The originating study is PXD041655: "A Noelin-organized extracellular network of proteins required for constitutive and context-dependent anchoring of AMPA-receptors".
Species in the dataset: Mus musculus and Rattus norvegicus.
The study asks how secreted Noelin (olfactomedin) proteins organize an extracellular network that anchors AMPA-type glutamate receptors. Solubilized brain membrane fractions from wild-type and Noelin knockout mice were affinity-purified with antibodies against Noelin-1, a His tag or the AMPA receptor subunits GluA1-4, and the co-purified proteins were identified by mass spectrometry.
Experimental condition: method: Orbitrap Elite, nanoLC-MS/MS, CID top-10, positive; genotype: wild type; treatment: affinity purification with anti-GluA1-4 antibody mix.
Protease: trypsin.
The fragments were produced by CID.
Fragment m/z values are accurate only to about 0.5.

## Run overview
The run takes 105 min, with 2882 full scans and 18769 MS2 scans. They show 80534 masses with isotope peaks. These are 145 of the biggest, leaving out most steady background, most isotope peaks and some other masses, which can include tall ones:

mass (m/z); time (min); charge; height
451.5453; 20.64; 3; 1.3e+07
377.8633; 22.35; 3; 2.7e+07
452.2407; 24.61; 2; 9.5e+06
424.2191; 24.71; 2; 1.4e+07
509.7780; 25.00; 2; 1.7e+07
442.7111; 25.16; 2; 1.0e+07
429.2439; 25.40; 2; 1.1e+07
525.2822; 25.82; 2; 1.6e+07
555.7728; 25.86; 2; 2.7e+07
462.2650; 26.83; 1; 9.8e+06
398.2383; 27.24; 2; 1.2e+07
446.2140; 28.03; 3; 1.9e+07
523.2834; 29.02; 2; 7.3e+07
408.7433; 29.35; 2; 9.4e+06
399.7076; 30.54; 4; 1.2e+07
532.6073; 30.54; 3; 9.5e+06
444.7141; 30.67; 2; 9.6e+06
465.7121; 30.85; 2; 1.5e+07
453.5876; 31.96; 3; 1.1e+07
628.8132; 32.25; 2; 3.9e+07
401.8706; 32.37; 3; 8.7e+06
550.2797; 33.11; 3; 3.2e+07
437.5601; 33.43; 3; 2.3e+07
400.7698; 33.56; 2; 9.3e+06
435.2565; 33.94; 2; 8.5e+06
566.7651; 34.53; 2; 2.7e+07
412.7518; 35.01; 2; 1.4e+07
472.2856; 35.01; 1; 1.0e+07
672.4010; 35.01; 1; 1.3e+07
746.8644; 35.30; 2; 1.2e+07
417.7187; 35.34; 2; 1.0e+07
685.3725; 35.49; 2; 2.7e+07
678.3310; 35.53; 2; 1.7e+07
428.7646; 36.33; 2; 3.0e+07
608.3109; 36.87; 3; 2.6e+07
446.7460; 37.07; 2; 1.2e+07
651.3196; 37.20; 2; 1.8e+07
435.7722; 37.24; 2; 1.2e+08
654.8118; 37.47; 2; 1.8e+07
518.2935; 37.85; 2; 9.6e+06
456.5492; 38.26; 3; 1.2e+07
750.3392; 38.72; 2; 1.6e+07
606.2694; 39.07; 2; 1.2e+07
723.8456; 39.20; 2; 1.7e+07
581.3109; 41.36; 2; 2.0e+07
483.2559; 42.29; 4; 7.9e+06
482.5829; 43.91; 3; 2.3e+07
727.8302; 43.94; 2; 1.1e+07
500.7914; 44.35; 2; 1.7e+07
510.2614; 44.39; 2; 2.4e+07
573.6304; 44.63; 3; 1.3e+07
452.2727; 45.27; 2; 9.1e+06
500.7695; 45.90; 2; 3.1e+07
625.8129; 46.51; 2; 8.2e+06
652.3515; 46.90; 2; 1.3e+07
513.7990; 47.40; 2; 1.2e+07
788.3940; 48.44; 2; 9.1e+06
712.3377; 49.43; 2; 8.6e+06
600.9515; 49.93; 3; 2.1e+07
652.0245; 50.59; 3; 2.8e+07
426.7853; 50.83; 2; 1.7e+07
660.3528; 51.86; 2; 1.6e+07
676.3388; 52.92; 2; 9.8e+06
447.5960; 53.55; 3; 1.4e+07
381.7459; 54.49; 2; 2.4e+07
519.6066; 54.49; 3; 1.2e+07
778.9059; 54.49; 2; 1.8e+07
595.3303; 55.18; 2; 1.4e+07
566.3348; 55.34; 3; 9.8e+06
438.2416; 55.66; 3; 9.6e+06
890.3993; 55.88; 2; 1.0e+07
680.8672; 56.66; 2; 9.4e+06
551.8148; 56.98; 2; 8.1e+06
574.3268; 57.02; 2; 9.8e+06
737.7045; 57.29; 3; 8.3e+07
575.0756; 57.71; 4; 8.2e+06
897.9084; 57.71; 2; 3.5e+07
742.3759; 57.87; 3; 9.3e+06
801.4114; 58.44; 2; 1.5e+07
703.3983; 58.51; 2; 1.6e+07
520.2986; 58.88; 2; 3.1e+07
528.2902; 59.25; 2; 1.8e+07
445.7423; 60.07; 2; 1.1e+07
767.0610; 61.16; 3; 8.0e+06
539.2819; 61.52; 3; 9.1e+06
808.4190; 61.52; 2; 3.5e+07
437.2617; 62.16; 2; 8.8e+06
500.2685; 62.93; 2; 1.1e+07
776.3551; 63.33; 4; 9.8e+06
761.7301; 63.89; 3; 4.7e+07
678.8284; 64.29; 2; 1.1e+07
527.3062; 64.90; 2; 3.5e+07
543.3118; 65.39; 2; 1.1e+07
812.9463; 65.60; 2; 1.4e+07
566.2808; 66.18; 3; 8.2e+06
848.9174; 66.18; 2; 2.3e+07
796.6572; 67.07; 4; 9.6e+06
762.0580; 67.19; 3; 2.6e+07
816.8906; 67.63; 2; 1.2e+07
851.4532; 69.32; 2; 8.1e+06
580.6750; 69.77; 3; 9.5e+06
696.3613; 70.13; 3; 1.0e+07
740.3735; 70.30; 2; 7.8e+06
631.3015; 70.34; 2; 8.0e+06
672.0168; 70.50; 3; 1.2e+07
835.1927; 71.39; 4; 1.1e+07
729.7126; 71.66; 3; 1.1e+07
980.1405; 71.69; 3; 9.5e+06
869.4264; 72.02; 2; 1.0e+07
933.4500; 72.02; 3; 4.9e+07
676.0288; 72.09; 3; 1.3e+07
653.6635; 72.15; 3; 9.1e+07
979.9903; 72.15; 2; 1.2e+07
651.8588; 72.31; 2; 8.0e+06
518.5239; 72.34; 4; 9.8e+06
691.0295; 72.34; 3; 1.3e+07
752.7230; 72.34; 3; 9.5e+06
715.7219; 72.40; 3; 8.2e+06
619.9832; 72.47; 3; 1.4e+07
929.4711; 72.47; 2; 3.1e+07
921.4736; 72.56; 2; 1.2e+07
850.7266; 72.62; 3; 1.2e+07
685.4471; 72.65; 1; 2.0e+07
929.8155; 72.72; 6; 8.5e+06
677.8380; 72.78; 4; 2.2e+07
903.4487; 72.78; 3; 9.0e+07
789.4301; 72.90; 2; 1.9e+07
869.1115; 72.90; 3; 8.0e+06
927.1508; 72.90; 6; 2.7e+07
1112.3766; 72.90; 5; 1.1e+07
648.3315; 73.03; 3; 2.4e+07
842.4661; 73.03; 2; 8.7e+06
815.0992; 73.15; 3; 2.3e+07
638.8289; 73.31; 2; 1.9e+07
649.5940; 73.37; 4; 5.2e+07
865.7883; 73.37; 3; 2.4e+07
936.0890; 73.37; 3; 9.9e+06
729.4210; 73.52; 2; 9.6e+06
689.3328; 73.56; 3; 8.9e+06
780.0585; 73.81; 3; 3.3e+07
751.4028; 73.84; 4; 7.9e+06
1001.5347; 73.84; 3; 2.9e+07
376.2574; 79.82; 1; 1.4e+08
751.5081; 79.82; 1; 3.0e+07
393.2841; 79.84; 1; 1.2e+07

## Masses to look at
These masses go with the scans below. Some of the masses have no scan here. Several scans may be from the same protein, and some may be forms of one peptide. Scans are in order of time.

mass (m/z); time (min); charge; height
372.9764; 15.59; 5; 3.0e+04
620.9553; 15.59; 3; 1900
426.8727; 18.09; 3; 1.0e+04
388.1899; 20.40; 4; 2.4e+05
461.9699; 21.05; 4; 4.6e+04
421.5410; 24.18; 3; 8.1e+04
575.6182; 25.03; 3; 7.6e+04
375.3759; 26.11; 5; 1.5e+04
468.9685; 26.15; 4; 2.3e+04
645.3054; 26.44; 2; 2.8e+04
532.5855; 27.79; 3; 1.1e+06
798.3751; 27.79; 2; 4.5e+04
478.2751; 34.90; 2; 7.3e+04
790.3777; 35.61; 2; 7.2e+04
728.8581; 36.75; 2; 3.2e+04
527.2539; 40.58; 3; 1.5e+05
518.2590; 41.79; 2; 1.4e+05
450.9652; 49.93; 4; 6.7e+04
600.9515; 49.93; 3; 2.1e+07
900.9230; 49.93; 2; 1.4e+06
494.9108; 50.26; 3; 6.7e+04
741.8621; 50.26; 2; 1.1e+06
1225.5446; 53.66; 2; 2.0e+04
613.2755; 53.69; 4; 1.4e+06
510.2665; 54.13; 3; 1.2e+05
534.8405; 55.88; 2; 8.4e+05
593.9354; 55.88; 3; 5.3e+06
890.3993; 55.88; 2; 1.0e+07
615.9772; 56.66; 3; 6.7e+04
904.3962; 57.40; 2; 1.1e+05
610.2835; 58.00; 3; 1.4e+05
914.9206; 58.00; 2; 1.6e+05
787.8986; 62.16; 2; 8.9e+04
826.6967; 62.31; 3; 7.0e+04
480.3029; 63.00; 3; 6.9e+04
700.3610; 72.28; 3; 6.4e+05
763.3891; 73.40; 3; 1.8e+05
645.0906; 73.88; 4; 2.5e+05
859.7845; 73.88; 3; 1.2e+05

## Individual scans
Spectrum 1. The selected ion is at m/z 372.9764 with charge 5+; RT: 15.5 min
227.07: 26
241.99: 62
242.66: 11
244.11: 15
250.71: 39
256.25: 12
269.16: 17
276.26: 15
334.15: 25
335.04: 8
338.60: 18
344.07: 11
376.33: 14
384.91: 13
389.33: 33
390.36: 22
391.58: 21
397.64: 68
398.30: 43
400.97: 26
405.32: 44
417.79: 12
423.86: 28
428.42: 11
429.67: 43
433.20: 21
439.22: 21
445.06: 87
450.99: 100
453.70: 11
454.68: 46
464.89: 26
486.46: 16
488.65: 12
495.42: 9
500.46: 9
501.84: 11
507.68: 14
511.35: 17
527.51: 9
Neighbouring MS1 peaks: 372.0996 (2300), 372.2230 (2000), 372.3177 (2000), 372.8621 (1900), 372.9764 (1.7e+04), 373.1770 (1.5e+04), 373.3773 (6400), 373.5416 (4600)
Interpretation: SRPGLC(+57.02)HM(+15.99)YKDSHTR
Estimated probability: 0.99
Source protein: Isoform 4 of Myelin basic protein (Mbp, P04370-4) (or a close relative)
Ions assigned: y10+++ = 450.99 | y9+++ = 397.64 | b4 = 398.30 | y4++ = 250.71 | b5 = 511.35 | y2 = 276.26 | b2 = 244.11 | y7++ = 453.70 | y8++ = 527.51 | y4 = 500.46

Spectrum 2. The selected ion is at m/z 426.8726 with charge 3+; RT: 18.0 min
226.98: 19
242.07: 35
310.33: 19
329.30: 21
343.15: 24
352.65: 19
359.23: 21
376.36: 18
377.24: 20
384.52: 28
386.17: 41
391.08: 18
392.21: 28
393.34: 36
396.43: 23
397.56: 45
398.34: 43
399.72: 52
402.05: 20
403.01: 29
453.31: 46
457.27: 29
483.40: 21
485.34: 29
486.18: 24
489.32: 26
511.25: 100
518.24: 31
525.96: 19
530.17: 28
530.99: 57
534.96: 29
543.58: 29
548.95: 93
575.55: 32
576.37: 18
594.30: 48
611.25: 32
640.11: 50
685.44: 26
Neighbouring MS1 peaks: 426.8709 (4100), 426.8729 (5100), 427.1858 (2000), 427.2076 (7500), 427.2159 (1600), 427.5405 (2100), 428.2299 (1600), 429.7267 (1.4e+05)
Interpretation: SRPGLC(+71.04)HM(+15.99)YK
Estimated probability: 0.90
Source protein: Isoform 4 of Myelin basic protein (Mbp, P04370-4) (or a close relative)
Ions assigned: b5 = 511.25 | y4 = 594.30 | y8++ = 518.24 | b8++ = 485.34 | y3 = 457.27 | b6 = 685.44 | b6++ = 343.15 | y2 = 310.33

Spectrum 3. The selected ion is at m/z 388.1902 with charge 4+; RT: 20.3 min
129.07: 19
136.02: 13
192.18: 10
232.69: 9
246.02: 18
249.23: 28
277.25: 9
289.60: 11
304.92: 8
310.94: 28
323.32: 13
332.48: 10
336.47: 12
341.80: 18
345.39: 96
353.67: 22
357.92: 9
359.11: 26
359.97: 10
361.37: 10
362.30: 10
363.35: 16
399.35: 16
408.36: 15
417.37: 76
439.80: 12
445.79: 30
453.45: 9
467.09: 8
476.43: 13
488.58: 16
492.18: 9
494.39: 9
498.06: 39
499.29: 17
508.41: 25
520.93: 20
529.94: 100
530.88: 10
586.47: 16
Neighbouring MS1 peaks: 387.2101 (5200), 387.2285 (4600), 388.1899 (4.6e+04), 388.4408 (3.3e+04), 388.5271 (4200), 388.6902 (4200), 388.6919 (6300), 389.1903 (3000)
Interpretation: SKYLAT(-18.01)ASTM(+15.99)DHAR
Estimated probability: 0.35
Alternatives: SKYLATAST(-18.01)M(+15.99)DHAR - 0.25; SKYLATAS(-18.01)TM(+15.99)DHAR - 0.20
These differ only in where the modification sits.
Source protein: Isoform 4 of Myelin basic protein (Mbp, P04370-4) (or a close relative)
Ions assigned, taking the likeliest candidate: y10++ = 529.94 | y7++ = 417.37 | y4 = 498.06 | b7++ = 359.11 | y2 = 246.02 | y11++ = 586.47 | imm(Y) = 136.02 | b4 = 492.18 | y9++ = 494.39

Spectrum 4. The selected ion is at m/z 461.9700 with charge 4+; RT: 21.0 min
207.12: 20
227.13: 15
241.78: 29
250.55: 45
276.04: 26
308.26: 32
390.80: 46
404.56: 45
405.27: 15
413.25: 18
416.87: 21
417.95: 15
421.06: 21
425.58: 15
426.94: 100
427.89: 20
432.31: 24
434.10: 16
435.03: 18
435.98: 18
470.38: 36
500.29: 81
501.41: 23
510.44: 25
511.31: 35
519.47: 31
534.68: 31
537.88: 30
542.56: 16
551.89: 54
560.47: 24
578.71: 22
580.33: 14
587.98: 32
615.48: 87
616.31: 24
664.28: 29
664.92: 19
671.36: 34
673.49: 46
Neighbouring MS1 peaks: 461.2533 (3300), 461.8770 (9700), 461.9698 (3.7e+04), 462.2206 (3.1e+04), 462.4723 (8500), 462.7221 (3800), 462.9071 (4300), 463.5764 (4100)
Against scan 1, this peptide measures about 15.99 Da lighter. Recurring here: scan 1's b5 and y4. Shifted by that mass, divided by the ion's charge: that scan's y8++ to 519.47.
Interpretation: SRPGLC(+57.02)HMYKDSHTR
Estimated probability: 0.99
Source protein: Isoform 4 of Myelin basic protein (Mbp, P04370-4) (or a close relative)
Ions assigned: y5 or b10++ = 615.48 | y4 = 500.29 | b9++ = 551.89 | b11++ = 673.49 | b7++ = 404.56 | b8++ = 470.38 | b5 = 511.31 | b6 = 671.36 | y9++ = 587.98 | y13+++ = 534.68 | y8++ = 519.47 | y8-H2O++ = 510.44 | y4 13C = 501.41 | y3++ = 207.12 | y3 = 413.25 | b2-NH3 = 227.13

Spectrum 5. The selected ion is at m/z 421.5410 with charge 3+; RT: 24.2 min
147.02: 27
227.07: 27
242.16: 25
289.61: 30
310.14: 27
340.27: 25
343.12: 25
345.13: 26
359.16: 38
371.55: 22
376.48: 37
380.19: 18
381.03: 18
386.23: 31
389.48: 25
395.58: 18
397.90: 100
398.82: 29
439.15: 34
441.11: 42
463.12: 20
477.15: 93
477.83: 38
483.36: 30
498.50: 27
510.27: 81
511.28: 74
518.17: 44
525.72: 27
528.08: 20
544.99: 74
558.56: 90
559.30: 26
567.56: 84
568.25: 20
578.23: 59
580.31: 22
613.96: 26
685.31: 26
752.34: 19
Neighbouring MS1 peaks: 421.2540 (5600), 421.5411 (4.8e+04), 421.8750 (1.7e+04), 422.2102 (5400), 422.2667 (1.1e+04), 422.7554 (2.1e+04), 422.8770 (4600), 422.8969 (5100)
Against scan 2, the neutral mass is about 15.99 Da lighter. Shared peaks include scan 2's b6, b6++ and y2. Shifted by that mass, divided by the ion's charge: scan 2's b8++ to 477.15, y3 to 441.11, y4 to 578.23, y8++ to 510.27.
Interpretation: SRPGLC(+71.04)HMYK
Estimated probability: 0.90
Source protein: Isoform 4 of Myelin basic protein (Mbp, P04370-4) (or a close relative)
Ions assigned: b8++ = 477.15 | b9++ = 558.56 | y8++ = 510.27 | y4 = 578.23 | y3 = 441.11 | y5++ = 376.48 | y2 = 310.14 | y1 = 147.02 | b2-NH3 = 227.07 | b6 = 685.31 | b6++ = 343.12 | y5 = 752.34 | b4-H2O = 380.19

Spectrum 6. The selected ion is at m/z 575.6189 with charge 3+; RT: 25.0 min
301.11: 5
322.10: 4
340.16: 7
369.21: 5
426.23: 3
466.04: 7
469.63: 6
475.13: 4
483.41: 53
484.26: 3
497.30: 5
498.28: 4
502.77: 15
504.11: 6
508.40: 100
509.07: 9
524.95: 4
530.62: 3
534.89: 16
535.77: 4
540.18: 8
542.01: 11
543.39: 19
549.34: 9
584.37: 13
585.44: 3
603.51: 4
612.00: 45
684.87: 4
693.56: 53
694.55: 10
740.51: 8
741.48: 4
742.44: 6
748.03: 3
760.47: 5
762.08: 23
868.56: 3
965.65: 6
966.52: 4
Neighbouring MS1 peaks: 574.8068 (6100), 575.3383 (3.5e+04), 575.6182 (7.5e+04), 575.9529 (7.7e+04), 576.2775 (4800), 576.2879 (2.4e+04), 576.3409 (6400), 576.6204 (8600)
Interpretation: TTHYGSLPQK(+27.99)SQHGR
Estimated probability: 0.80
Alternatives: TTHYGSLPQKS(+27.99)QHGR - 0.05
These differ only in where the modification sits.
Source protein: Isoform 4 of Myelin basic protein (Mbp, P04370-4) (or a close relative)
Ions assigned, taking the likeliest candidate: y13+++ = 508.40 | y8++ = 483.41 | y12++ = 693.56 | y11++ = 612.00 | y13++ = 762.08 | y5 = 584.37 | y14+++ = 542.01 | y6 = 740.51 | y9++ = 540.18 | b3 = 340.16 | y8 = 965.65 | b7-H2O = 742.44 | b7 = 760.47 | y4 = 497.30 | y3 = 369.21 | y8 13C = 966.52 | y6 13C = 741.48 | y7 = 868.56 | y5 13C = 585.44

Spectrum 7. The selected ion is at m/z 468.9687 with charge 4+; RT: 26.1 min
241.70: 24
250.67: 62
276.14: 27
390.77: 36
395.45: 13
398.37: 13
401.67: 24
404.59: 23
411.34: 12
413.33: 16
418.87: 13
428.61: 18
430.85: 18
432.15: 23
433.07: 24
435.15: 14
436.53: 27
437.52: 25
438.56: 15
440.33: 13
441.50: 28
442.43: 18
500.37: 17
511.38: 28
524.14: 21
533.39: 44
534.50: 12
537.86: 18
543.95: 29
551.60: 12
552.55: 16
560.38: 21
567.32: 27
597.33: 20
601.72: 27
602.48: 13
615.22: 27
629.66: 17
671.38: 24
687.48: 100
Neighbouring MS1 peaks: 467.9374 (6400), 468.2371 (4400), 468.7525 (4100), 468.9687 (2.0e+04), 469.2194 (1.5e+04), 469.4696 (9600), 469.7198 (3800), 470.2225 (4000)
Against scan 4, the neutral mass is about 27.99 Da heavier. Recurring here: that scan's b5, b6, y3 and y4. Moved by the same mass, divided by the ion's charge: scan 4's b11++ to 687.48, y8++ to 533.39, y9++ to 601.72.
Interpretation: SRPGLC(+57.02)HMYK(+27.99)DSHTR
Estimated probability: 0.90
Source protein: Isoform 4 of Myelin basic protein (Mbp, P04370-4) (or a close relative)
Ions assigned: b11++ = 687.48 | y4++ = 250.67 | y8++ = 533.39 | b5 = 511.38 | y2 = 276.14 | y5 = 615.22 | y9++ = 601.72 | b6 = 671.38 | y4 = 500.37 | y3 = 413.33 | b4 = 398.37

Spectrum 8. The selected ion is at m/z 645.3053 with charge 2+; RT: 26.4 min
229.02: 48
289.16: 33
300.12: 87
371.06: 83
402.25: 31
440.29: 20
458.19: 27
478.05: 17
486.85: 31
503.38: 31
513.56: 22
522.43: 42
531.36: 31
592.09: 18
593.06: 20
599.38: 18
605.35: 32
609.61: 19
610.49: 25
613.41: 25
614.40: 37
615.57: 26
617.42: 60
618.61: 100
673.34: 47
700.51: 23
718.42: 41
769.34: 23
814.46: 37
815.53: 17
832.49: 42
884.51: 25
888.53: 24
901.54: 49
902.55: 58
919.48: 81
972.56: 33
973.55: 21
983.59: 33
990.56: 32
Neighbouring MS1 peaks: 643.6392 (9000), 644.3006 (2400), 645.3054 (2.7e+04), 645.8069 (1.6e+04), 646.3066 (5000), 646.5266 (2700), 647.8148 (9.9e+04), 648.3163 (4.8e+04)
Interpretation: (+27.99)-EAAASNTNTLNR
Estimated probability: 0.90
Source protein: Voltage-dependent calcium channel gamma-8 subunit (Cacng8, Q8VHW2)
Ions assigned: b3 = 300.12 | b4 = 371.06 | y8 = 919.48 | y5 = 617.42 | b2 = 229.02 | b7 = 673.34 | y7 = 832.49 | y6 = 718.42 | y2 = 289.16 | y9 = 990.56 | y3 = 402.25 | y4 = 503.38 | y10++ = 531.36 | b5 = 458.19 | b9 = 888.53 | b8-H2O = 769.34 | b5-H2O = 440.29 | y5-H2O = 599.38

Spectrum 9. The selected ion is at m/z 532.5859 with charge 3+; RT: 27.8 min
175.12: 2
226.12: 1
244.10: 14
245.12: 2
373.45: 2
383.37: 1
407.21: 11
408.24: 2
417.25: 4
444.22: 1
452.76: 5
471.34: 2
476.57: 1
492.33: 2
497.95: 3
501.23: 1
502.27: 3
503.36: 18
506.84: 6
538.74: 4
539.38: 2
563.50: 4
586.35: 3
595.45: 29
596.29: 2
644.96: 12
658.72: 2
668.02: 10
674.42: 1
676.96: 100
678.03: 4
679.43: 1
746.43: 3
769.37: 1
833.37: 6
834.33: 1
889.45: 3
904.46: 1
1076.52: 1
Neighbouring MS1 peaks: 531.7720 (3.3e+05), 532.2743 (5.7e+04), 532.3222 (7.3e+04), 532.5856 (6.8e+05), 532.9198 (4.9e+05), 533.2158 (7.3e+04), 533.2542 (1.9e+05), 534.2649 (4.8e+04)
Interpretation: (+27.99)-SKYLATASTM(+15.99)DHAR
Estimated probability: 0.50
Alternatives: S(+27.99)KYLATASTM(+15.99)DHAR - 0.20; SK(+27.99)YLATASTM(+15.99)DHAR - 0.20
These differ only in where the modification sits.
Source protein: Isoform 4 of Myelin basic protein (Mbp, P04370-4) (or a close relative)
Ions assigned, taking the likeliest candidate: y12++ = 676.96 | y11++ = 595.45 | y9++ = 503.36 | b2 = 244.10 | b3 = 407.21 | y12-H2O++ = 668.02 | y7 = 833.37 | y8++ = 452.76 | y10++ = 538.74 | y11-H2O++ = 586.35 | b4-H2O = 502.27 | b3 13C = 408.24 | y7 13C = 834.33 | y10 = 1076.52

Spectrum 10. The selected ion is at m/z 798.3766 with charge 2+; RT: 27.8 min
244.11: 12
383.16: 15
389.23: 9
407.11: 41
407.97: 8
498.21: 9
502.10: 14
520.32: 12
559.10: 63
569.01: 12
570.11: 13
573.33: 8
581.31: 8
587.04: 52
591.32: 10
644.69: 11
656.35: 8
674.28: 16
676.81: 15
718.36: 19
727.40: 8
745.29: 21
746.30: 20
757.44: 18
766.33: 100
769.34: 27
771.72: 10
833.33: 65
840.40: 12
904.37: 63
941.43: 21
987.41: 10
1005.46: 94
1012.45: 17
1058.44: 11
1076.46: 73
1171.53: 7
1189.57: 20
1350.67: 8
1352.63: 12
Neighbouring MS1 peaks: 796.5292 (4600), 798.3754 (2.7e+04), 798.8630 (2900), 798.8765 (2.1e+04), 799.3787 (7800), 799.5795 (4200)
Interpretation: SK(+27.99)YLATASTM(+15.99)DHAR
Estimated probability: 0.35
Alternatives: S(+27.99)KYLATASTM(+15.99)DHAR - 0.25; (+27.99)-SKYLATASTM(+15.99)DHAR - 0.25
These differ only in where the modification sits.
Source protein: Isoform 4 of Myelin basic protein (Mbp, P04370-4) (or a close relative)
Ions assigned, taking the likeliest candidate: y9 = 1005.46 | y10 = 1076.46 | y7 = 833.33 | y8 = 904.37 | b3 = 407.11 | b7-H2O = 745.29 | y11 = 1189.57 | b6-H2O = 674.28 | y12++ = 676.81 | y3 = 383.16 | b4-H2O = 502.10 | b2 = 244.11 | b4 = 520.32 | y12 = 1352.63 | y10-H2O = 1058.44 | y9-H2O = 987.41 | b5 = 591.32 | b3-H2O = 389.23 | y4 = 498.21 | b12 = 1350.67 | b3 13C = 407.97 | b5-H2O = 573.33 | y11-H2O = 1171.53

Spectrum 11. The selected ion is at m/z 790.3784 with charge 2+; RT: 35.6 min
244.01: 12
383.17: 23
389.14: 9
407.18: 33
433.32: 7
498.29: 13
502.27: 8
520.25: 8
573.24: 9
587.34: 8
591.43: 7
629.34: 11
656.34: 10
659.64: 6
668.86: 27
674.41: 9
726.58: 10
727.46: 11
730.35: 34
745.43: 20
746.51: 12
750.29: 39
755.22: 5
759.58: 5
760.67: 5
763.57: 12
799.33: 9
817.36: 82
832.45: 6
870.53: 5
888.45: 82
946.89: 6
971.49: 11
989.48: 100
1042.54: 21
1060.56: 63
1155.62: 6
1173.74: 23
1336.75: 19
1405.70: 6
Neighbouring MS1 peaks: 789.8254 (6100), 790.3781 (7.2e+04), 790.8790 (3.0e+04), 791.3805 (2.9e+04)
Interpretation: SK(+27.99)YLATASTMDHAR
Estimated probability: 0.65
Alternatives: S(+27.99)KYLATASTMDHAR - 0.15; (+27.99)-SKYLATASTMDHAR - 0.10
These differ only in where the modification sits.
Source protein: Isoform 4 of Myelin basic protein (Mbp, P04370-4) (or a close relative)
Ions assigned, taking the likeliest candidate: y9 = 989.48 | y7 = 817.36 | y8 = 888.45 | y10 = 1060.56 | y6 = 730.35 | b3 = 407.18 | y12++ = 668.86 | y3 = 383.17 | y11 = 1173.74 | y10-H2O = 1042.54 | b7-H2O = 745.43 | y12 = 1336.75 | y4 = 498.29 | b2 = 244.01 | b7 = 763.57 | b7-H2O 13C = 746.51 | y5 = 629.34 | y9-H2O = 971.49 | b6-H2O = 674.41 | y7-H2O = 799.33 | b5-H2O = 573.24 | b3-H2O = 389.14 | b4-H2O = 502.27 | y11++ = 587.34 | b4 = 520.25 | b5 = 591.43 | y11-H2O = 1155.62 | b8-H2O = 832.45 | b13 = 1405.70 | y8-H2O = 870.53

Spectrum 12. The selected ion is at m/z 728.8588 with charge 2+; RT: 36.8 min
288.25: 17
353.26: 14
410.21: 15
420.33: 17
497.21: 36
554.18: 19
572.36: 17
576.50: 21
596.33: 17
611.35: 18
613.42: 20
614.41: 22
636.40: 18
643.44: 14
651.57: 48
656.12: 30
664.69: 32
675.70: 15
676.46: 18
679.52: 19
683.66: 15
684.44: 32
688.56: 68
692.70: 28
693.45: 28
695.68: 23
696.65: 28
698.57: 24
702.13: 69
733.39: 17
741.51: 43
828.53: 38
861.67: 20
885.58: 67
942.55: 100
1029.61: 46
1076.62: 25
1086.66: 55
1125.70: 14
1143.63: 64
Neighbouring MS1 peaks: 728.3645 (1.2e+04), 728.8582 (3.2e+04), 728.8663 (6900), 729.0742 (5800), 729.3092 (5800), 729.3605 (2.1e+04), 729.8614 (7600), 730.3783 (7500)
Interpretation: AGGGAGGSGGSGPS(+27.99)AILR
Estimated probability: 0.80
Source protein: Voltage-dependent calcium channel gamma-8 subunit (Cacng8, Q8VHW2), if the peptide is right
Ions assigned: y10 = 942.55 | y9 = 885.58 | y13 = 1143.63 | y12 = 1086.66 | y11 = 1029.61 | y7 = 741.51 | y8 = 828.53 | b8-H2O = 497.21 | y6 = 684.44 | y17++ = 693.45 | y15++ = 636.40 | b10-H2O = 611.35 | b9 = 572.36 | y2 = 288.25 | b7-H2O = 410.21 | y13-H2O = 1125.70 | b6-H2O = 353.26

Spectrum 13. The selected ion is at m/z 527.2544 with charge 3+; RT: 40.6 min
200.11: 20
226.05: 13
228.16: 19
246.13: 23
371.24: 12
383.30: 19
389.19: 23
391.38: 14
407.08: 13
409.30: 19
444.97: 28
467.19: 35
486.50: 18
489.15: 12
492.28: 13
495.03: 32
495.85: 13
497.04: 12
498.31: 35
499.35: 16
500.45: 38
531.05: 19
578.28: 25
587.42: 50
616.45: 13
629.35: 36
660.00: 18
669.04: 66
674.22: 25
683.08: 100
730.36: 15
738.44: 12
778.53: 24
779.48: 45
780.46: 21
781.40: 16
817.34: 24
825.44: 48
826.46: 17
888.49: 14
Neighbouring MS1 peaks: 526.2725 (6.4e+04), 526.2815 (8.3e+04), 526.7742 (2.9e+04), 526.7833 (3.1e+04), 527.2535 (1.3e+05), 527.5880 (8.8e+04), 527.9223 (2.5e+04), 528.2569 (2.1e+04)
Interpretation: (+27.99)-SKYLATASTMDHAR
Estimated probability: 0.45
Alternatives: S(+27.99)KYLATASTMDHAR - 0.35; SK(+27.99)YLATASTMDHAR - 0.10
These differ only in where the modification sits.
Source protein: Isoform 4 of Myelin basic protein (Mbp, P04370-4) (or a close relative)
Ions assigned, taking the likeliest candidate: y12++ = 669.04 | y11++ = 587.42 | y5 = 629.35 | y4 = 498.31 | y9++ = 495.03 | y8++ = 444.97 | y7 = 817.34 | y2 = 246.13 | b3-H2O = 389.19 | y7++ = 409.30 | y10++ = 531.05 | y2-H2O = 228.16 | y3 = 383.30 | y6 = 730.36 | y8 = 888.49 | y13+++ = 489.15

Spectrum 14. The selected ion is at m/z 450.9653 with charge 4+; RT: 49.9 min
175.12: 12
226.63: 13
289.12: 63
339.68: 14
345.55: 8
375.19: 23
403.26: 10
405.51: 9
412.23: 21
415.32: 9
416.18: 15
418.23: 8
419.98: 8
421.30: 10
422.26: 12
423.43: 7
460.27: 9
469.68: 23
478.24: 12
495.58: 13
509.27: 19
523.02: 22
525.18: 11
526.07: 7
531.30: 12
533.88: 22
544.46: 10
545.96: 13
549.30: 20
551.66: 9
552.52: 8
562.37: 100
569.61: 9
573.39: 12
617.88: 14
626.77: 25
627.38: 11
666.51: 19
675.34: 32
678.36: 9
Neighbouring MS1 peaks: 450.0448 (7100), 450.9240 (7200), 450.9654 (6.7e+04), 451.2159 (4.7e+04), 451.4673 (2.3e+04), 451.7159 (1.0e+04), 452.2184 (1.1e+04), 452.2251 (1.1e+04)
Interpretation: FSWGAEGQKPGFGYGGR
Estimated probability: 0.99
Source protein: Isoform 4 of Myelin basic protein (Mbp, P04370-4) (or a close relative)
Ions assigned: y11++ = 562.37 | y3 = 289.12 | b13++ = 675.34 | y12++ = 626.77 | y9++ = 469.68 | y10++ = 533.88 | b5 = 549.30 | b13-H2O++ = 666.51 | y5 = 509.27 | y4++ = 226.63 | b11++ = 573.39 | b5-H2O = 531.30 | b4 = 478.24 | y1 = 175.12 | b3 = 421.30 | b6 = 678.36

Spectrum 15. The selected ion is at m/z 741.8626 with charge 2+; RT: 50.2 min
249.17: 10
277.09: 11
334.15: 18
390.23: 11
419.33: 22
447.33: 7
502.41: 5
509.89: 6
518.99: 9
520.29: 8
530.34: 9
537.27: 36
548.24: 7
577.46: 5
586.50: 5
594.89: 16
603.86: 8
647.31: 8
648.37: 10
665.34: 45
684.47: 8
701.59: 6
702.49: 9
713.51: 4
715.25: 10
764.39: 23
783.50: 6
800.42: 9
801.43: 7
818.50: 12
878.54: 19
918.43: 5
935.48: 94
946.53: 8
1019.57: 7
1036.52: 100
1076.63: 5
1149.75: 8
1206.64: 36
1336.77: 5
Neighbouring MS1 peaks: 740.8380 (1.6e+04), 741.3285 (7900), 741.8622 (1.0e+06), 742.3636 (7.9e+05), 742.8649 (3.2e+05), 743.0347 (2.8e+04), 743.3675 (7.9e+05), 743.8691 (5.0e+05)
Interpretation: FEGLTGNVQFNEK
Estimated probability: 0.99
Source protein: Glutamate receptor 1 (Gria1, P23818)
Ions assigned: y9 = 1036.52 | y8 = 935.48 | y5 = 665.34 | y4 = 537.27 | y11 = 1206.64 | y6 = 764.39 | a4 = 419.33 | y7 = 878.54 | b3 = 334.15 | y11-H2O++ = 594.89 | b8 = 818.50 | b2 = 277.09 | y3 = 390.23 | y5-NH3 = 648.37 | a2 = 249.17 | b5-H2O = 530.34 | y9++ = 518.99 | b8-H2O = 800.42 | a5 or y4-NH3 = 520.29 | y5-H2O = 647.31 | y11++ = 603.86 | b9 = 946.53 | y10 = 1149.75 | b5 = 548.24 | b4 = 447.33 | y9-NH3 = 1019.57 | y9-H2O++ = 509.89 | a6 = 577.46 | b10-NH3 = 1076.63 | b12 = 1336.77

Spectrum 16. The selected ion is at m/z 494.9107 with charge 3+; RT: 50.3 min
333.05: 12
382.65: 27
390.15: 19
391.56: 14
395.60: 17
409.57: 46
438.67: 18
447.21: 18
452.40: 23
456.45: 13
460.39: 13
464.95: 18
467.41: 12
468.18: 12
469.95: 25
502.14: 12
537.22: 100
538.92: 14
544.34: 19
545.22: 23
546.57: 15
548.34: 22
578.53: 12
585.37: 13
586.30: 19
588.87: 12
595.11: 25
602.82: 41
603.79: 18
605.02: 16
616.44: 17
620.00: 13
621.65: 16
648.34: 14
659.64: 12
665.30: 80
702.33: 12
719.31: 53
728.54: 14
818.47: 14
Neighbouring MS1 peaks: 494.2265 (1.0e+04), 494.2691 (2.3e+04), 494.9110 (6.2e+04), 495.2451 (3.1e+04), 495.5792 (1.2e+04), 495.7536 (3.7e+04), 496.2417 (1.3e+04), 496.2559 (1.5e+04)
The same neutral mass as scan 15, at another charge and at about the same time. Shared peaks include that scan's b4, b5, b8, y3, y4 and y5.
Interpretation: FEGLTGNVQFNEK
Estimated probability: 0.99
Source protein: Glutamate receptor 1 (Gria1, P23818)
Ions assigned: y4 = 537.22 | y5 = 665.30 | b7 = 719.31 | b8++ = 409.57 | y6++ = 382.65 | b5 = 548.34 | y3 = 390.15 | b4 = 447.21 | b8 = 818.47

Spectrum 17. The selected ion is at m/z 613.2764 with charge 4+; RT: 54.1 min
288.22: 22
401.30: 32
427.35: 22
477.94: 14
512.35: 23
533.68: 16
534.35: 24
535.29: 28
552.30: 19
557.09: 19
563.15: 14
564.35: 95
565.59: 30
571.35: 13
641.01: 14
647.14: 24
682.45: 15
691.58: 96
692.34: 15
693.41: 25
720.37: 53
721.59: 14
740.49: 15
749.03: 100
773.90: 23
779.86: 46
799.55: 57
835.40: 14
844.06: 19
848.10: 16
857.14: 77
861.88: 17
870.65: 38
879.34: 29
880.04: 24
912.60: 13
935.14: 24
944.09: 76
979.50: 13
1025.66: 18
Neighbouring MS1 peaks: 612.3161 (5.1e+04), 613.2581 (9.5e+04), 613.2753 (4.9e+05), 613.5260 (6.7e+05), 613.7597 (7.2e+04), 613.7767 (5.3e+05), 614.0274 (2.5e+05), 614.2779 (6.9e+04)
Interpretation: INHFPEDTDYDHDSAEYLLR
Estimated probability: 0.99
Source protein: Voltage-dependent calcium channel gamma-8 subunit (Cacng8, Q8VHW2)
Ions assigned: y12++ = 749.03 | y11++ = 691.58 | y4 = 564.35 | y14++ = 857.14 | b16++ = 944.09 | y13++ = 799.55 | b6-H2O = 720.37 | y19+++ = 779.86 | y3 = 401.30 | b15++ = 879.34 | b9++ = 535.29 | y5 = 693.41 | y16+++ = 647.14 | b4 = 512.35 | y2 = 288.22 | b7++ = 427.35 | y9++ = 552.30 | b14++ = 844.06 | b17++ = 1025.66 | y11-H2O++ = 682.45 | b8++ = 477.94 | b14+++ = 563.15 | y15-H2O++ = 912.60

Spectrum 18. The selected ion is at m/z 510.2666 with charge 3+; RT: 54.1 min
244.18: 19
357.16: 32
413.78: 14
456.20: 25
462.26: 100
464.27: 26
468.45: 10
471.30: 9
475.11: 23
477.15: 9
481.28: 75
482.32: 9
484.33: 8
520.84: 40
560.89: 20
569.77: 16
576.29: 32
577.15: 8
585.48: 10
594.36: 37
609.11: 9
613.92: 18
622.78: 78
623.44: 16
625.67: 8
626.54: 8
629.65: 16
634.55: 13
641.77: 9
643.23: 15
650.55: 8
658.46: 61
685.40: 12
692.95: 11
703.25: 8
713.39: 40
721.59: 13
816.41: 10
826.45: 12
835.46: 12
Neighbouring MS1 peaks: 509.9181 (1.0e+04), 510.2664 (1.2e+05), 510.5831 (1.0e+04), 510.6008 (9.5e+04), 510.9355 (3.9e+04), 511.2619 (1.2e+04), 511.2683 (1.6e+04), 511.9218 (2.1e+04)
Interpretation: GSS(-18.01)AGFLTLHNAFPK
Estimated probability: 0.75
Alternatives: GS(-18.01)SAGFLTLHNAFPK - 0.15
These differ only in where the modification sits.
Source protein: Voltage-dependent calcium channel gamma-8 subunit (Cacng8, Q8VHW2)
Ions assigned, taking the likeliest candidate: y4 = 462.26 | y11++ = 622.78 | y12++ = 658.46 | y6 = 713.39 | y9++ = 520.84 | y10++ = 594.36 | y5 = 576.29 | y6++ = 357.16 | y8++ = 464.27 | b12-H2O++ = 560.89 | y2 = 244.18 | b12++ = 569.77 | b13++ = 643.23 | y7++ = 413.78 | b13-H2O++ = 634.55 | y7 = 826.45 | y13++ = 692.95 | b10-H2O++ = 468.45 | y10-H2O++ = 585.48 | b9 = 816.41 | b10++ = 477.15 | y5 13C = 577.15 | b8 = 703.25

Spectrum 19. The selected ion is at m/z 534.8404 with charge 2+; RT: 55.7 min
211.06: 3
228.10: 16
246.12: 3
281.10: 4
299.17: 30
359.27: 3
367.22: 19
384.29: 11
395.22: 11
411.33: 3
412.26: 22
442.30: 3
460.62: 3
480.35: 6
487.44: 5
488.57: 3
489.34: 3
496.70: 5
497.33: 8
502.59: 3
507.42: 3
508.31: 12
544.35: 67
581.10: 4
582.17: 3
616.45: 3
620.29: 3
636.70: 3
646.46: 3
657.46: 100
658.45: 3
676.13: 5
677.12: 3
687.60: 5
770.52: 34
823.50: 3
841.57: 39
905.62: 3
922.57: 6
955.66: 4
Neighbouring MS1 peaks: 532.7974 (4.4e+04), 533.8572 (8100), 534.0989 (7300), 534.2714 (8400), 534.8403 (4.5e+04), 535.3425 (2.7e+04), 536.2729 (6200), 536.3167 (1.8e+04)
Interpretation: LNAILGQIVK
Estimated probability: 0.99
Source protein: Glutamate receptor 1 (Gria1, P23818)
Ions assigned: y6 = 657.46 | y5 = 544.35 | y8 = 841.57 | y7 = 770.52 | b3 = 299.17 | b4 = 412.26 | b2 = 228.10 | b5-NH3 = 508.31 | a4 = 384.29 | b4-NH3 = 395.22 | a5 = 497.33 | b9 = 922.57 | y4 = 487.44 | b3-H2O = 281.10 | y9 = 955.66 | b8 = 823.50 | b2-NH3 = 211.06 | y6 13C = 658.45 | y3 = 359.27 | b9-NH3 = 905.62 | y2 = 246.12 | b5-H2O = 507.42

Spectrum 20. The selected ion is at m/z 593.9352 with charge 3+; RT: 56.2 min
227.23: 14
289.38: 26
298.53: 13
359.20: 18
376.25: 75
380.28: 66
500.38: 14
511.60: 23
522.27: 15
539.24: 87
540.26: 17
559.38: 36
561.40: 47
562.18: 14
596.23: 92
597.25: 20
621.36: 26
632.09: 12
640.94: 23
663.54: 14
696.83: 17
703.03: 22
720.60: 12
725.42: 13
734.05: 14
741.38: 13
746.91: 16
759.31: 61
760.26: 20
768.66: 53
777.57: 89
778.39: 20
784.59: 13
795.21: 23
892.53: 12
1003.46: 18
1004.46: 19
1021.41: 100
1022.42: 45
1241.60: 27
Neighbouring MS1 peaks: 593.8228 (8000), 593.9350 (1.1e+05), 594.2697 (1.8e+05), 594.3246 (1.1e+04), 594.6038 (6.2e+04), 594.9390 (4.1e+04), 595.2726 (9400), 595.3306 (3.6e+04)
Interpretation: LISWYDNEYGYSNR
Estimated probability: 0.99
Source protein: Glyceraldehyde-3-phosphate dehydrogenase (Gapdh, P16858)
Ions assigned: b8 = 1021.41 | y5 = 596.23 | y12++ = 777.57 | y4 = 539.24 | y3 = 376.25 | y6++ = 380.28 | y6 = 759.31 | b8 13C = 1022.42 | y9++ = 559.38 | b10 = 1241.60 | b10++ = 621.36 | b8++ = 511.60 | y10++ = 640.94 | b11++ = 703.03 | y5 13C = 597.25 | y6 13C = 760.26 | b8-NH3 = 1004.46 | y3-NH3 = 359.20 | b8-H2O = 1003.46 | y4 13C = 540.26 | y4-NH3 = 522.27 | b4 = 500.38 | y11++ = 734.05 | b2 = 227.23 | y6-H2O = 741.38 | b7 = 892.53

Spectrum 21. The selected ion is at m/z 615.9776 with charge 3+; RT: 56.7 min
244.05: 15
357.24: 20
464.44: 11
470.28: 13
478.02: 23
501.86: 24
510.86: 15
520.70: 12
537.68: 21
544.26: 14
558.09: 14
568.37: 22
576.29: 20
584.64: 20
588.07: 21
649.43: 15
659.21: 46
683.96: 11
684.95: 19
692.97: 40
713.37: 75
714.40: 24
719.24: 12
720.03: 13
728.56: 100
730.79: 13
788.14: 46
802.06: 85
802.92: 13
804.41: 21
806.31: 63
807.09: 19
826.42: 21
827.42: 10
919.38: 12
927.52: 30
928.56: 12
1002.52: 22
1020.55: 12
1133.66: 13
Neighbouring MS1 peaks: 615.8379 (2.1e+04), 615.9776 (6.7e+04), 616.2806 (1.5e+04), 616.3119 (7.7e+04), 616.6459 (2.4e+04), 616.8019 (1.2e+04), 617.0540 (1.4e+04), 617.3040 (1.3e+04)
Interpretation: DRGS(+27.99)SAGFLTLHNAFPK
Estimated probability: 0.40
Alternatives: DRGSS(+27.99)AGFLTLHNAFPK - 0.40
These differ only in where the modification sits.
Source protein: Voltage-dependent calcium channel gamma-8 subunit (Cacng8, Q8VHW2)
Ions assigned, taking the likeliest candidate: b14++ = 728.56 | b15++ = 802.06 | y6 = 713.37 | b8 = 806.31 | y15++ = 788.14 | b7 = 659.21 | b13++ = 692.97 | y8 = 927.52 | y6 13C = 714.40 | b10-H2O++ = 501.86 | y7 = 826.42 | y5 = 576.29 | y6++ = 357.24 | y12-H2O++ = 649.43 | b10++ = 510.86 | y2 = 244.05 | b11 = 1133.66 | y9++ = 520.70 | b9 = 919.38 | y8 13C = 928.56 | b10 = 1020.55 | y8++ = 464.44 | b13-H2O++ = 683.96 | y7 13C = 827.42

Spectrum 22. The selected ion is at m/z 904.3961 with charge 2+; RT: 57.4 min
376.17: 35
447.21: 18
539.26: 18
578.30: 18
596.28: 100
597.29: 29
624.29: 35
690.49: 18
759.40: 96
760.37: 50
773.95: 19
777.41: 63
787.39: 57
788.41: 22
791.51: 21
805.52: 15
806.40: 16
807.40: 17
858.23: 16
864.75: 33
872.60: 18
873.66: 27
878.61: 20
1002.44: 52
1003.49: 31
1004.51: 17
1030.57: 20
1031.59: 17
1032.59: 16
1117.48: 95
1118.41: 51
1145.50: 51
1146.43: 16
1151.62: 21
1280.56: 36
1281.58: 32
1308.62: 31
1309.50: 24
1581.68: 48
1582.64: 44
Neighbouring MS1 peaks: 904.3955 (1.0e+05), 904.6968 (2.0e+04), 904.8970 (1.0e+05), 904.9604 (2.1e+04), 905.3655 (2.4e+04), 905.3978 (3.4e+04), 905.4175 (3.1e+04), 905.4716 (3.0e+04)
Compared with scan 20, the neutral mass is about 27.99 Da heavier. The peaks in common include scan 20's y3, y4, y5 and y6. Shifted by that mass, divided by the ion's charge: that scan's y12++ to 791.51.
Interpretation: LIS(+27.99)WYDNEYGYSNR
Estimated probability: 0.80
Alternatives: (+27.99)-LISWYDNEYGYSNR - 0.05
These differ only in where the modification sits.
Source protein: Glyceraldehyde-3-phosphate dehydrogenase (Gapdh, P16858)
Ions assigned, taking the likeliest candidate: y5 = 596.28 | y6 = 759.40 | y9 = 1117.48 | y8 = 1002.44 | y9 13C = 1118.41 | y6 13C = 760.37 | y12 = 1581.68 | y12 13C = 1582.64 | y10 = 1280.56 | y3 = 376.17 | y10 13C = 1281.58 | y8 13C = 1003.49 | y5 13C = 597.29 | y12++ = 791.51 | y4 = 539.26 | y5-H2O = 578.30 | b6 = 806.40

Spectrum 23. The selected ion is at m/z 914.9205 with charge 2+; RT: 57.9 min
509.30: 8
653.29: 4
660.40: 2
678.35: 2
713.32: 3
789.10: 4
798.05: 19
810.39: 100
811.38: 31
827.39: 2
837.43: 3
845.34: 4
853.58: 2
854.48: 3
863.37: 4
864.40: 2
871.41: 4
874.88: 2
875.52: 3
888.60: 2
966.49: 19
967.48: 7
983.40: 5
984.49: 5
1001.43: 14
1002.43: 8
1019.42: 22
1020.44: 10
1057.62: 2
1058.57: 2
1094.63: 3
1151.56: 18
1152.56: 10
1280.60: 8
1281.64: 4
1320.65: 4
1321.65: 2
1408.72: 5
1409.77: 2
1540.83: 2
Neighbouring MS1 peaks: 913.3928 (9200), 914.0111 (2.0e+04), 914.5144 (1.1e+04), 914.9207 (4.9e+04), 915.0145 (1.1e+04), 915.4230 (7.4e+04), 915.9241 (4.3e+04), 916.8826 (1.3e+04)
Interpretation: FSWGAEGQK(+27.99)PGFGYGGR
Estimated probability: 0.90
Source protein: Isoform 4 of Myelin basic protein (Mbp, P04370-4) (or a close relative)
Ions assigned: y8 = 810.39 | y8 13C = 811.38 | b9 = 1019.42 | y15++ = 798.05 | y9 = 966.49 | y11 = 1151.56 | b9-H2O = 1001.43 | b9 13C = 1020.44 | y11 13C = 1152.56 | y12 = 1280.60 | y5 = 509.30 | y9 13C = 967.48 | y14 = 1408.72 | b8 = 863.37 | b12 = 1320.65 | y12 13C = 1281.64 | b8-H2O = 845.34 | y7 = 713.32 | y10 = 1094.63 | b14 = 1540.83 | b8 13C = 864.40 | y14 13C = 1409.77 | b6-H2O = 660.40 | b12 13C = 1321.65 | b6 = 678.35

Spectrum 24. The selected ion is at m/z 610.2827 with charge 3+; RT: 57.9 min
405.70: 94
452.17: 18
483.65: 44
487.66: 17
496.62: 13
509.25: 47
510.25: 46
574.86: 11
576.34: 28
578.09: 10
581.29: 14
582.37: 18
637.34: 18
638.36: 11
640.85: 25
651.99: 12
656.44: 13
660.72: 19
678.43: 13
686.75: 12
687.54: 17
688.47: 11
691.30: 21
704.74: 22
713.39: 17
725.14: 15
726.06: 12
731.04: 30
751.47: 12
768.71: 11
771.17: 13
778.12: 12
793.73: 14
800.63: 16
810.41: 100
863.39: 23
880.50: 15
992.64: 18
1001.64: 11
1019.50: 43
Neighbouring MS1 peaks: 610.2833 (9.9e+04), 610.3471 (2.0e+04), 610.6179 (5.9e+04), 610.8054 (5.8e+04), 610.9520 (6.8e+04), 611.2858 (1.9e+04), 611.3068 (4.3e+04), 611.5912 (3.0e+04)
The same neutral mass as scan 23, in a different charge state and at about the same time. Recurring here: scan 23's b6, b8, b9, y5, y7 and y8.
Interpretation: FSWGAEGQK(+27.99)PGFGYGGR
Estimated probability: 0.90
Source protein: Isoform 4 of Myelin basic protein (Mbp, P04370-4) (or a close relative)
Ions assigned: y8 = 810.41 | y8++ = 405.70 | y5 = 509.25 | y9++ = 483.65 | b9 = 1019.50 | y11++ = 576.34 | y12++ = 640.85 | b8 = 863.39 | y14++ = 704.74 | y4 = 452.17 | y7 = 713.39 | b6 = 678.43 | y6 = 656.44 | b14++ = 771.17 | b12-H2O++ = 651.99

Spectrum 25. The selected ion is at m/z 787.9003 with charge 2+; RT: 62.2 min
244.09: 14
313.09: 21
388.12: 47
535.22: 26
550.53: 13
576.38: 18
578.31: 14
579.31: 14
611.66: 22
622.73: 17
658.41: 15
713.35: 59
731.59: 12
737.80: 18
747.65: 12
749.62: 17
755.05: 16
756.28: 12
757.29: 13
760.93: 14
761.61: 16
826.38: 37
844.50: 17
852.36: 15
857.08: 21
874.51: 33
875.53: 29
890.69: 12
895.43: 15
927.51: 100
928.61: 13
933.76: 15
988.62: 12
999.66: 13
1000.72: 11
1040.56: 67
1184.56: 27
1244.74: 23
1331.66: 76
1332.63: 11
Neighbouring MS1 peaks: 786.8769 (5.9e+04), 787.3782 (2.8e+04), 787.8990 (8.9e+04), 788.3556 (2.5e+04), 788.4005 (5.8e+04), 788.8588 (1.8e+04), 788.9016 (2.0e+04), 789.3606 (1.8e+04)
Interpretation: (+27.99)-GSSAGFLTLHNAFPK
Estimated probability: 0.65
Alternatives: GS(+27.99)SAGFLTLHNAFPK - 0.10; GSS(+27.99)AGFLTLHNAFPK - 0.10
These differ only in where the modification sits.
Source protein: Voltage-dependent calcium channel gamma-8 subunit (Cacng8, Q8VHW2)
Ions assigned, taking the likeliest candidate: y8 = 927.51 | b13 = 1331.66 | y9 = 1040.56 | y6 = 713.35 | b5 = 388.12 | y7 = 826.38 | b12 = 1184.56 | b6 = 535.22 | y11 = 1244.74 | b4-H2O = 313.09 | y5 = 576.38 | b9-H2O = 844.50 | y12++ = 658.41 | y2 = 244.09 | y8 13C = 928.61 | b13 13C = 1332.63

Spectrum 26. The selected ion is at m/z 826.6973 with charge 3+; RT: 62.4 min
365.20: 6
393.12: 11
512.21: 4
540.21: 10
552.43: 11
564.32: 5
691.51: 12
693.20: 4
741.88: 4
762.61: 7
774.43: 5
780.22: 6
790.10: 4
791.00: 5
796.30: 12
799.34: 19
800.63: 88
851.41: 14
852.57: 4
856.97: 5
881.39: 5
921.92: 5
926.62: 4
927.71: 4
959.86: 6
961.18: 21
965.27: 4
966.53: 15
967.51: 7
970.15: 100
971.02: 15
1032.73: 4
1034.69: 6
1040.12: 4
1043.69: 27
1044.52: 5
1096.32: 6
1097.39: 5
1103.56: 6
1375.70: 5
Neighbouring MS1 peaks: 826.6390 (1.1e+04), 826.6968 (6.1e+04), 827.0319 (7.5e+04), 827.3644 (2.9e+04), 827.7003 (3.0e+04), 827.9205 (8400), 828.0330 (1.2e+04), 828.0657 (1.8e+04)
Against scan 17, this peptide measures about 27.99 Da heavier. Recurring here: that scan's y4, y9++, y11++, y13++ and y14++. Moved by the same mass: that scan's b4 to 540.21.
Interpretation: (+27.99)-INHFPEDTDYDHDSAEYLLR
Estimated probability: 0.80
Source protein: Voltage-dependent calcium channel gamma-8 subunit (Cacng8, Q8VHW2), if the peptide is right
Ions assigned: y16++ = 970.15 | y17++ = 1043.69 | y16-H2O++ = 961.18 | y13++ = 799.34 | y8 = 966.53 | y7 = 851.41 | y11++ = 691.51 | b3 = 393.12 | y9++ = 552.43 | b4 = 540.21 | y8 13C = 967.51 | y9 = 1103.56 | a3 = 365.20 | b7 = 881.39 | y14++ = 856.97 | y4 = 564.32 | a4 = 512.21 | y7 13C = 852.57

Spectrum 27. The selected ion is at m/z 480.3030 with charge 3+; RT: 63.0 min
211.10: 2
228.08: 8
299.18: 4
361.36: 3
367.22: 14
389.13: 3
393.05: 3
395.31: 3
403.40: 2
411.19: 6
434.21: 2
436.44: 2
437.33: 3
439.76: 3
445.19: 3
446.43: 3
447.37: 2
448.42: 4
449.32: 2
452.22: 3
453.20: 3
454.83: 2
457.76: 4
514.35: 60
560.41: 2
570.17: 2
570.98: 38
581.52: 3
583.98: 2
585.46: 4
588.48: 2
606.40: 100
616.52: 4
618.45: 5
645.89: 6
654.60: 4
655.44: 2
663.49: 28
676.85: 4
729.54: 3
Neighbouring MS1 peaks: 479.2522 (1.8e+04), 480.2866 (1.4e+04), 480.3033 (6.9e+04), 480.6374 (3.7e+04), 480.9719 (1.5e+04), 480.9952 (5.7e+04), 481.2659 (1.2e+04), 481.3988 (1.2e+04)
Relative to scan 19, the neutral mass is about 370.22 Da heavier. The peaks in common include scan 19's b2 and b3. Moved by the same mass: that scan's y2 to 616.52 (y5 here), y3 to 729.54 (y6 here).
Interpretation: LNAILGQIVKLEK
Estimated probability: 0.99
Source protein: Glutamate receptor 1 (Gria1, P23818)
Ions assigned: y11++ = 606.40 | y9++ = 514.35 | y10++ = 570.98 | y12++ = 663.49 | b2 = 228.08 | b3 = 299.18 | y5 = 616.52 | y6 = 729.54 | y3 = 389.13

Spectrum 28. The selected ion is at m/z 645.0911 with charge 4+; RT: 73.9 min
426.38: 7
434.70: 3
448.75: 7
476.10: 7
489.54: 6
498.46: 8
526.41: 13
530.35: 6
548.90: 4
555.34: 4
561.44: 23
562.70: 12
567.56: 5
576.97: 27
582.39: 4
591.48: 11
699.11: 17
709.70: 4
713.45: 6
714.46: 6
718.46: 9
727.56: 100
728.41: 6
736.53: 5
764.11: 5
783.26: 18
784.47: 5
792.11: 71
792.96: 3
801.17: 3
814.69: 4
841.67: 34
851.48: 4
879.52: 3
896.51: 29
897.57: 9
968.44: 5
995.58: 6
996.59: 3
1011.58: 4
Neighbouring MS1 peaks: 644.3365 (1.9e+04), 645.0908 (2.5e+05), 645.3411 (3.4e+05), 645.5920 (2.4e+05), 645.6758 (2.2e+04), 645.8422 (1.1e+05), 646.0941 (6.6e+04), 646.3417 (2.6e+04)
Interpretation: VIHDNFGIVEGLMTTVHAIT(-18.01)ATQK
Estimated probability: 0.45
Alternatives: VIHDNFGIVEGLMTTVHAITAT(-18.01)QK - 0.45
These differ only in where the modification sits.
Source protein: Glyceraldehyde-3-phosphate dehydrogenase (Gapdh, P16858)
Ions assigned, taking the likeliest candidate: y14++ = 727.56 | y15++ = 792.11 | y16++ = 841.67 | b8 = 896.51 | y11++ = 576.97 | y16+++ or b5-H2O = 561.44 | y13++ = 699.11 | y10++ = 526.41 | b10++ = 562.70 | b11++ = 591.48 | b8 13C = 897.57 | y14-H2O++ = 718.46 | b9++ = 498.46 | y8++ = 426.38 | b8++ = 448.75 | y5 = 530.35 | y7 = 714.46 | b9 = 995.58 | b13++ = 713.45 | b14++ = 764.11 | b15++ = 814.69 | y8 = 851.48 | b8-NH3 = 879.52 | b9 13C = 996.59

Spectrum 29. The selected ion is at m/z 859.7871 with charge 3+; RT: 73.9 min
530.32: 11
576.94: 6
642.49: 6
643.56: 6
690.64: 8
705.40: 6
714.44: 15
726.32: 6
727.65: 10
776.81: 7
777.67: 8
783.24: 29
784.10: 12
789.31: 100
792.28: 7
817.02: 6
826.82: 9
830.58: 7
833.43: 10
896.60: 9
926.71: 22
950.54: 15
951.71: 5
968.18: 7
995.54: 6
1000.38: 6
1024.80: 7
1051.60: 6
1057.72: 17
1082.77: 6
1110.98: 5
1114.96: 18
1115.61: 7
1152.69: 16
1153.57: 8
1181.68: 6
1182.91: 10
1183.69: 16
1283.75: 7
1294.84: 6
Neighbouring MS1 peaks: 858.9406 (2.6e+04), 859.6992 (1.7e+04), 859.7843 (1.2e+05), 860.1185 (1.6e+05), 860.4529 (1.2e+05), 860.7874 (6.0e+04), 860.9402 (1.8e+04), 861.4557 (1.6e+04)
Interpretation: VIHDNFGIVEGLMTTVHAITAT(-18.01)QK
Estimated probability: 0.45
Alternatives: VIHDNFGIVEGLMTTVHAIT(-18.01)ATQK - 0.40
These differ only in where the modification sits.
Source protein: Glyceraldehyde-3-phosphate dehydrogenase (Gapdh, P16858)
Ions assigned, taking the likeliest candidate: y22+++ = 789.31 | y18++ = 926.71 | y21++ = 1114.96 | y11 = 1152.69 | y7 = 714.44 | y9 = 950.54 | y5 = 530.32 | y22++ = 1182.91 | y14++ = 727.65 | y8-H2O or y16-NH3++ = 833.43 | b8 = 896.60 | y23+++ = 826.82 | y11 13C = 1153.57 | y12 = 1283.75 | b19++ = 1024.80 | b18++ = 968.18 | y10 = 1051.60 | b6 = 726.32 | y11++ = 576.94 | b11 = 1181.68 | y12++ = 642.49 | b9 = 995.54 | b12 = 1294.84 | y9 13C = 951.71

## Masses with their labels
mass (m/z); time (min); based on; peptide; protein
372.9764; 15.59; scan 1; SRPGLC(+57.02)HM(+15.99)YKDSHTR; Mbp (or a close relative)
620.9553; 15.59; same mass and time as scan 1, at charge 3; SRPGLC(+57.02)HM(+15.99)YKDSHTR; Mbp (or a close relative)
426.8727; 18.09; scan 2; SRPGLC(+71.04)HM(+15.99)YK; Mbp (or a close relative)
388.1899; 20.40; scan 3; SKYLAT(-18.01)ASTM(+15.99)DHAR (site uncertain); Mbp (or a close relative)
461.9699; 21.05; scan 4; SRPGLC(+57.02)HMYKDSHTR; Mbp (or a close relative)
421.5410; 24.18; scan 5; SRPGLC(+71.04)HMYK; Mbp (or a close relative)
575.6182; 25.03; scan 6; TTHYGSLPQK(+27.99)SQHGR (site uncertain); Mbp (or a close relative)
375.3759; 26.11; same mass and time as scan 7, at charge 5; SRPGLC(+57.02)HMYK(+27.99)DSHTR; Mbp (or a close relative)
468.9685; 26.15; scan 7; SRPGLC(+57.02)HMYK(+27.99)DSHTR; Mbp (or a close relative)
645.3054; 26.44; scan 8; (+27.99)-EAAASNTNTLNR; Cacng8
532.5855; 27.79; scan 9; (+27.99)-SKYLATASTM(+15.99)DHAR (site uncertain); Mbp (or a close relative)
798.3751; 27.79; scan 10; SK(+27.99)YLATASTM(+15.99)DHAR (site uncertain); Mbp (or a close relative)
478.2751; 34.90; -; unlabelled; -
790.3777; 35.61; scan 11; SK(+27.99)YLATASTMDHAR (site uncertain); Mbp (or a close relative)
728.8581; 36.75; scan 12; AGGGAGGSGGSGPS(+27.99)AILR (uncertain); Cacng8, if the peptide is right
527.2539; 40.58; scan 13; (+27.99)-SKYLATASTMDHAR (site uncertain); Mbp (or a close relative)
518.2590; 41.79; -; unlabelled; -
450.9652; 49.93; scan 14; FSWGAEGQKPGFGYGGR; Mbp (or a close relative)
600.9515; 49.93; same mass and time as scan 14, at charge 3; FSWGAEGQKPGFGYGGR; Mbp (or a close relative)
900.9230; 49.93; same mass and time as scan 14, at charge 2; FSWGAEGQKPGFGYGGR; Mbp (or a close relative)
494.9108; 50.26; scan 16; FEGLTGNVQFNEK; Gria1
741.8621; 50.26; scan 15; FEGLTGNVQFNEK; Gria1
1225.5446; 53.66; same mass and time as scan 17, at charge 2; INHFPEDTDYDHDSAEYLLR; Cacng8
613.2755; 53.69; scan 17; INHFPEDTDYDHDSAEYLLR; Cacng8
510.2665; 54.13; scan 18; GSS(-18.01)AGFLTLHNAFPK (site uncertain); Cacng8
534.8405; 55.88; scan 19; LNAILGQIVK; Gria1
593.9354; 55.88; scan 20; LISWYDNEYGYSNR; Gapdh
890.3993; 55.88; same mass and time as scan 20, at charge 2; LISWYDNEYGYSNR; Gapdh
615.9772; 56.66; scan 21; DRGS(+27.99)SAGFLTLHNAFPK (site uncertain); Cacng8
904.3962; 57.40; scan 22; LIS(+27.99)WYDNEYGYSNR (site uncertain); Gapdh
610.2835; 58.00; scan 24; FSWGAEGQK(+27.99)PGFGYGGR; Mbp (or a close relative)
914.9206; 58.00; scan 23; FSWGAEGQK(+27.99)PGFGYGGR; Mbp (or a close relative)
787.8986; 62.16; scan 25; (+27.99)-GSSAGFLTLHNAFPK (site uncertain); Cacng8
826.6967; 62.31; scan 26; (+27.99)-INHFPEDTDYDHDSAEYLLR (uncertain); Cacng8, if the peptide is right
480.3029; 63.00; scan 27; LNAILGQIVKLEK; Gria1
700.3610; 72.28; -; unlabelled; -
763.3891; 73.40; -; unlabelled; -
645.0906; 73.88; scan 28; VIHDNFGIVEGLMTTVHAIT(-18.01)ATQK (site uncertain); Gapdh
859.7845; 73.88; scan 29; VIHDNFGIVEGLMTTVHAITAT(-18.01)QK (site uncertain); Gapdh

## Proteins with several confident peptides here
- Scans 1, 2, 3, 4, 5, 6, 7, 9, 10, 11, 13, 14, 23 and 24: 5 peptides of Isoform 4 of Myelin basic protein (Mbp, P04370-4). These scans cover residues 11-24, 74-103 and 138-154 of its 195 residues. Each could also come from a close relative.
- Scans 8, 17, 18, 21 and 25: 4 peptides of Voltage-dependent calcium channel gamma-8 subunit (Cacng8, Q8VHW2). These scans cover residues 103-122, 354-370 and 407-418 of its 423 residues. Scans 12 and 26 may belong here too.
- Scans 15, 16, 19 and 27: 3 peptides of Glutamate receptor 1 (Gria1, P23818). These scans cover residues 209-221 and 346-358 of its 907 residues.
- Scans 20, 22, 28 and 29: 2 peptides of Glyceraldehyde-3-phosphate dehydrogenase (Gapdh, P16858). These scans cover residues 161-184 and 308-321 of its 333 residues.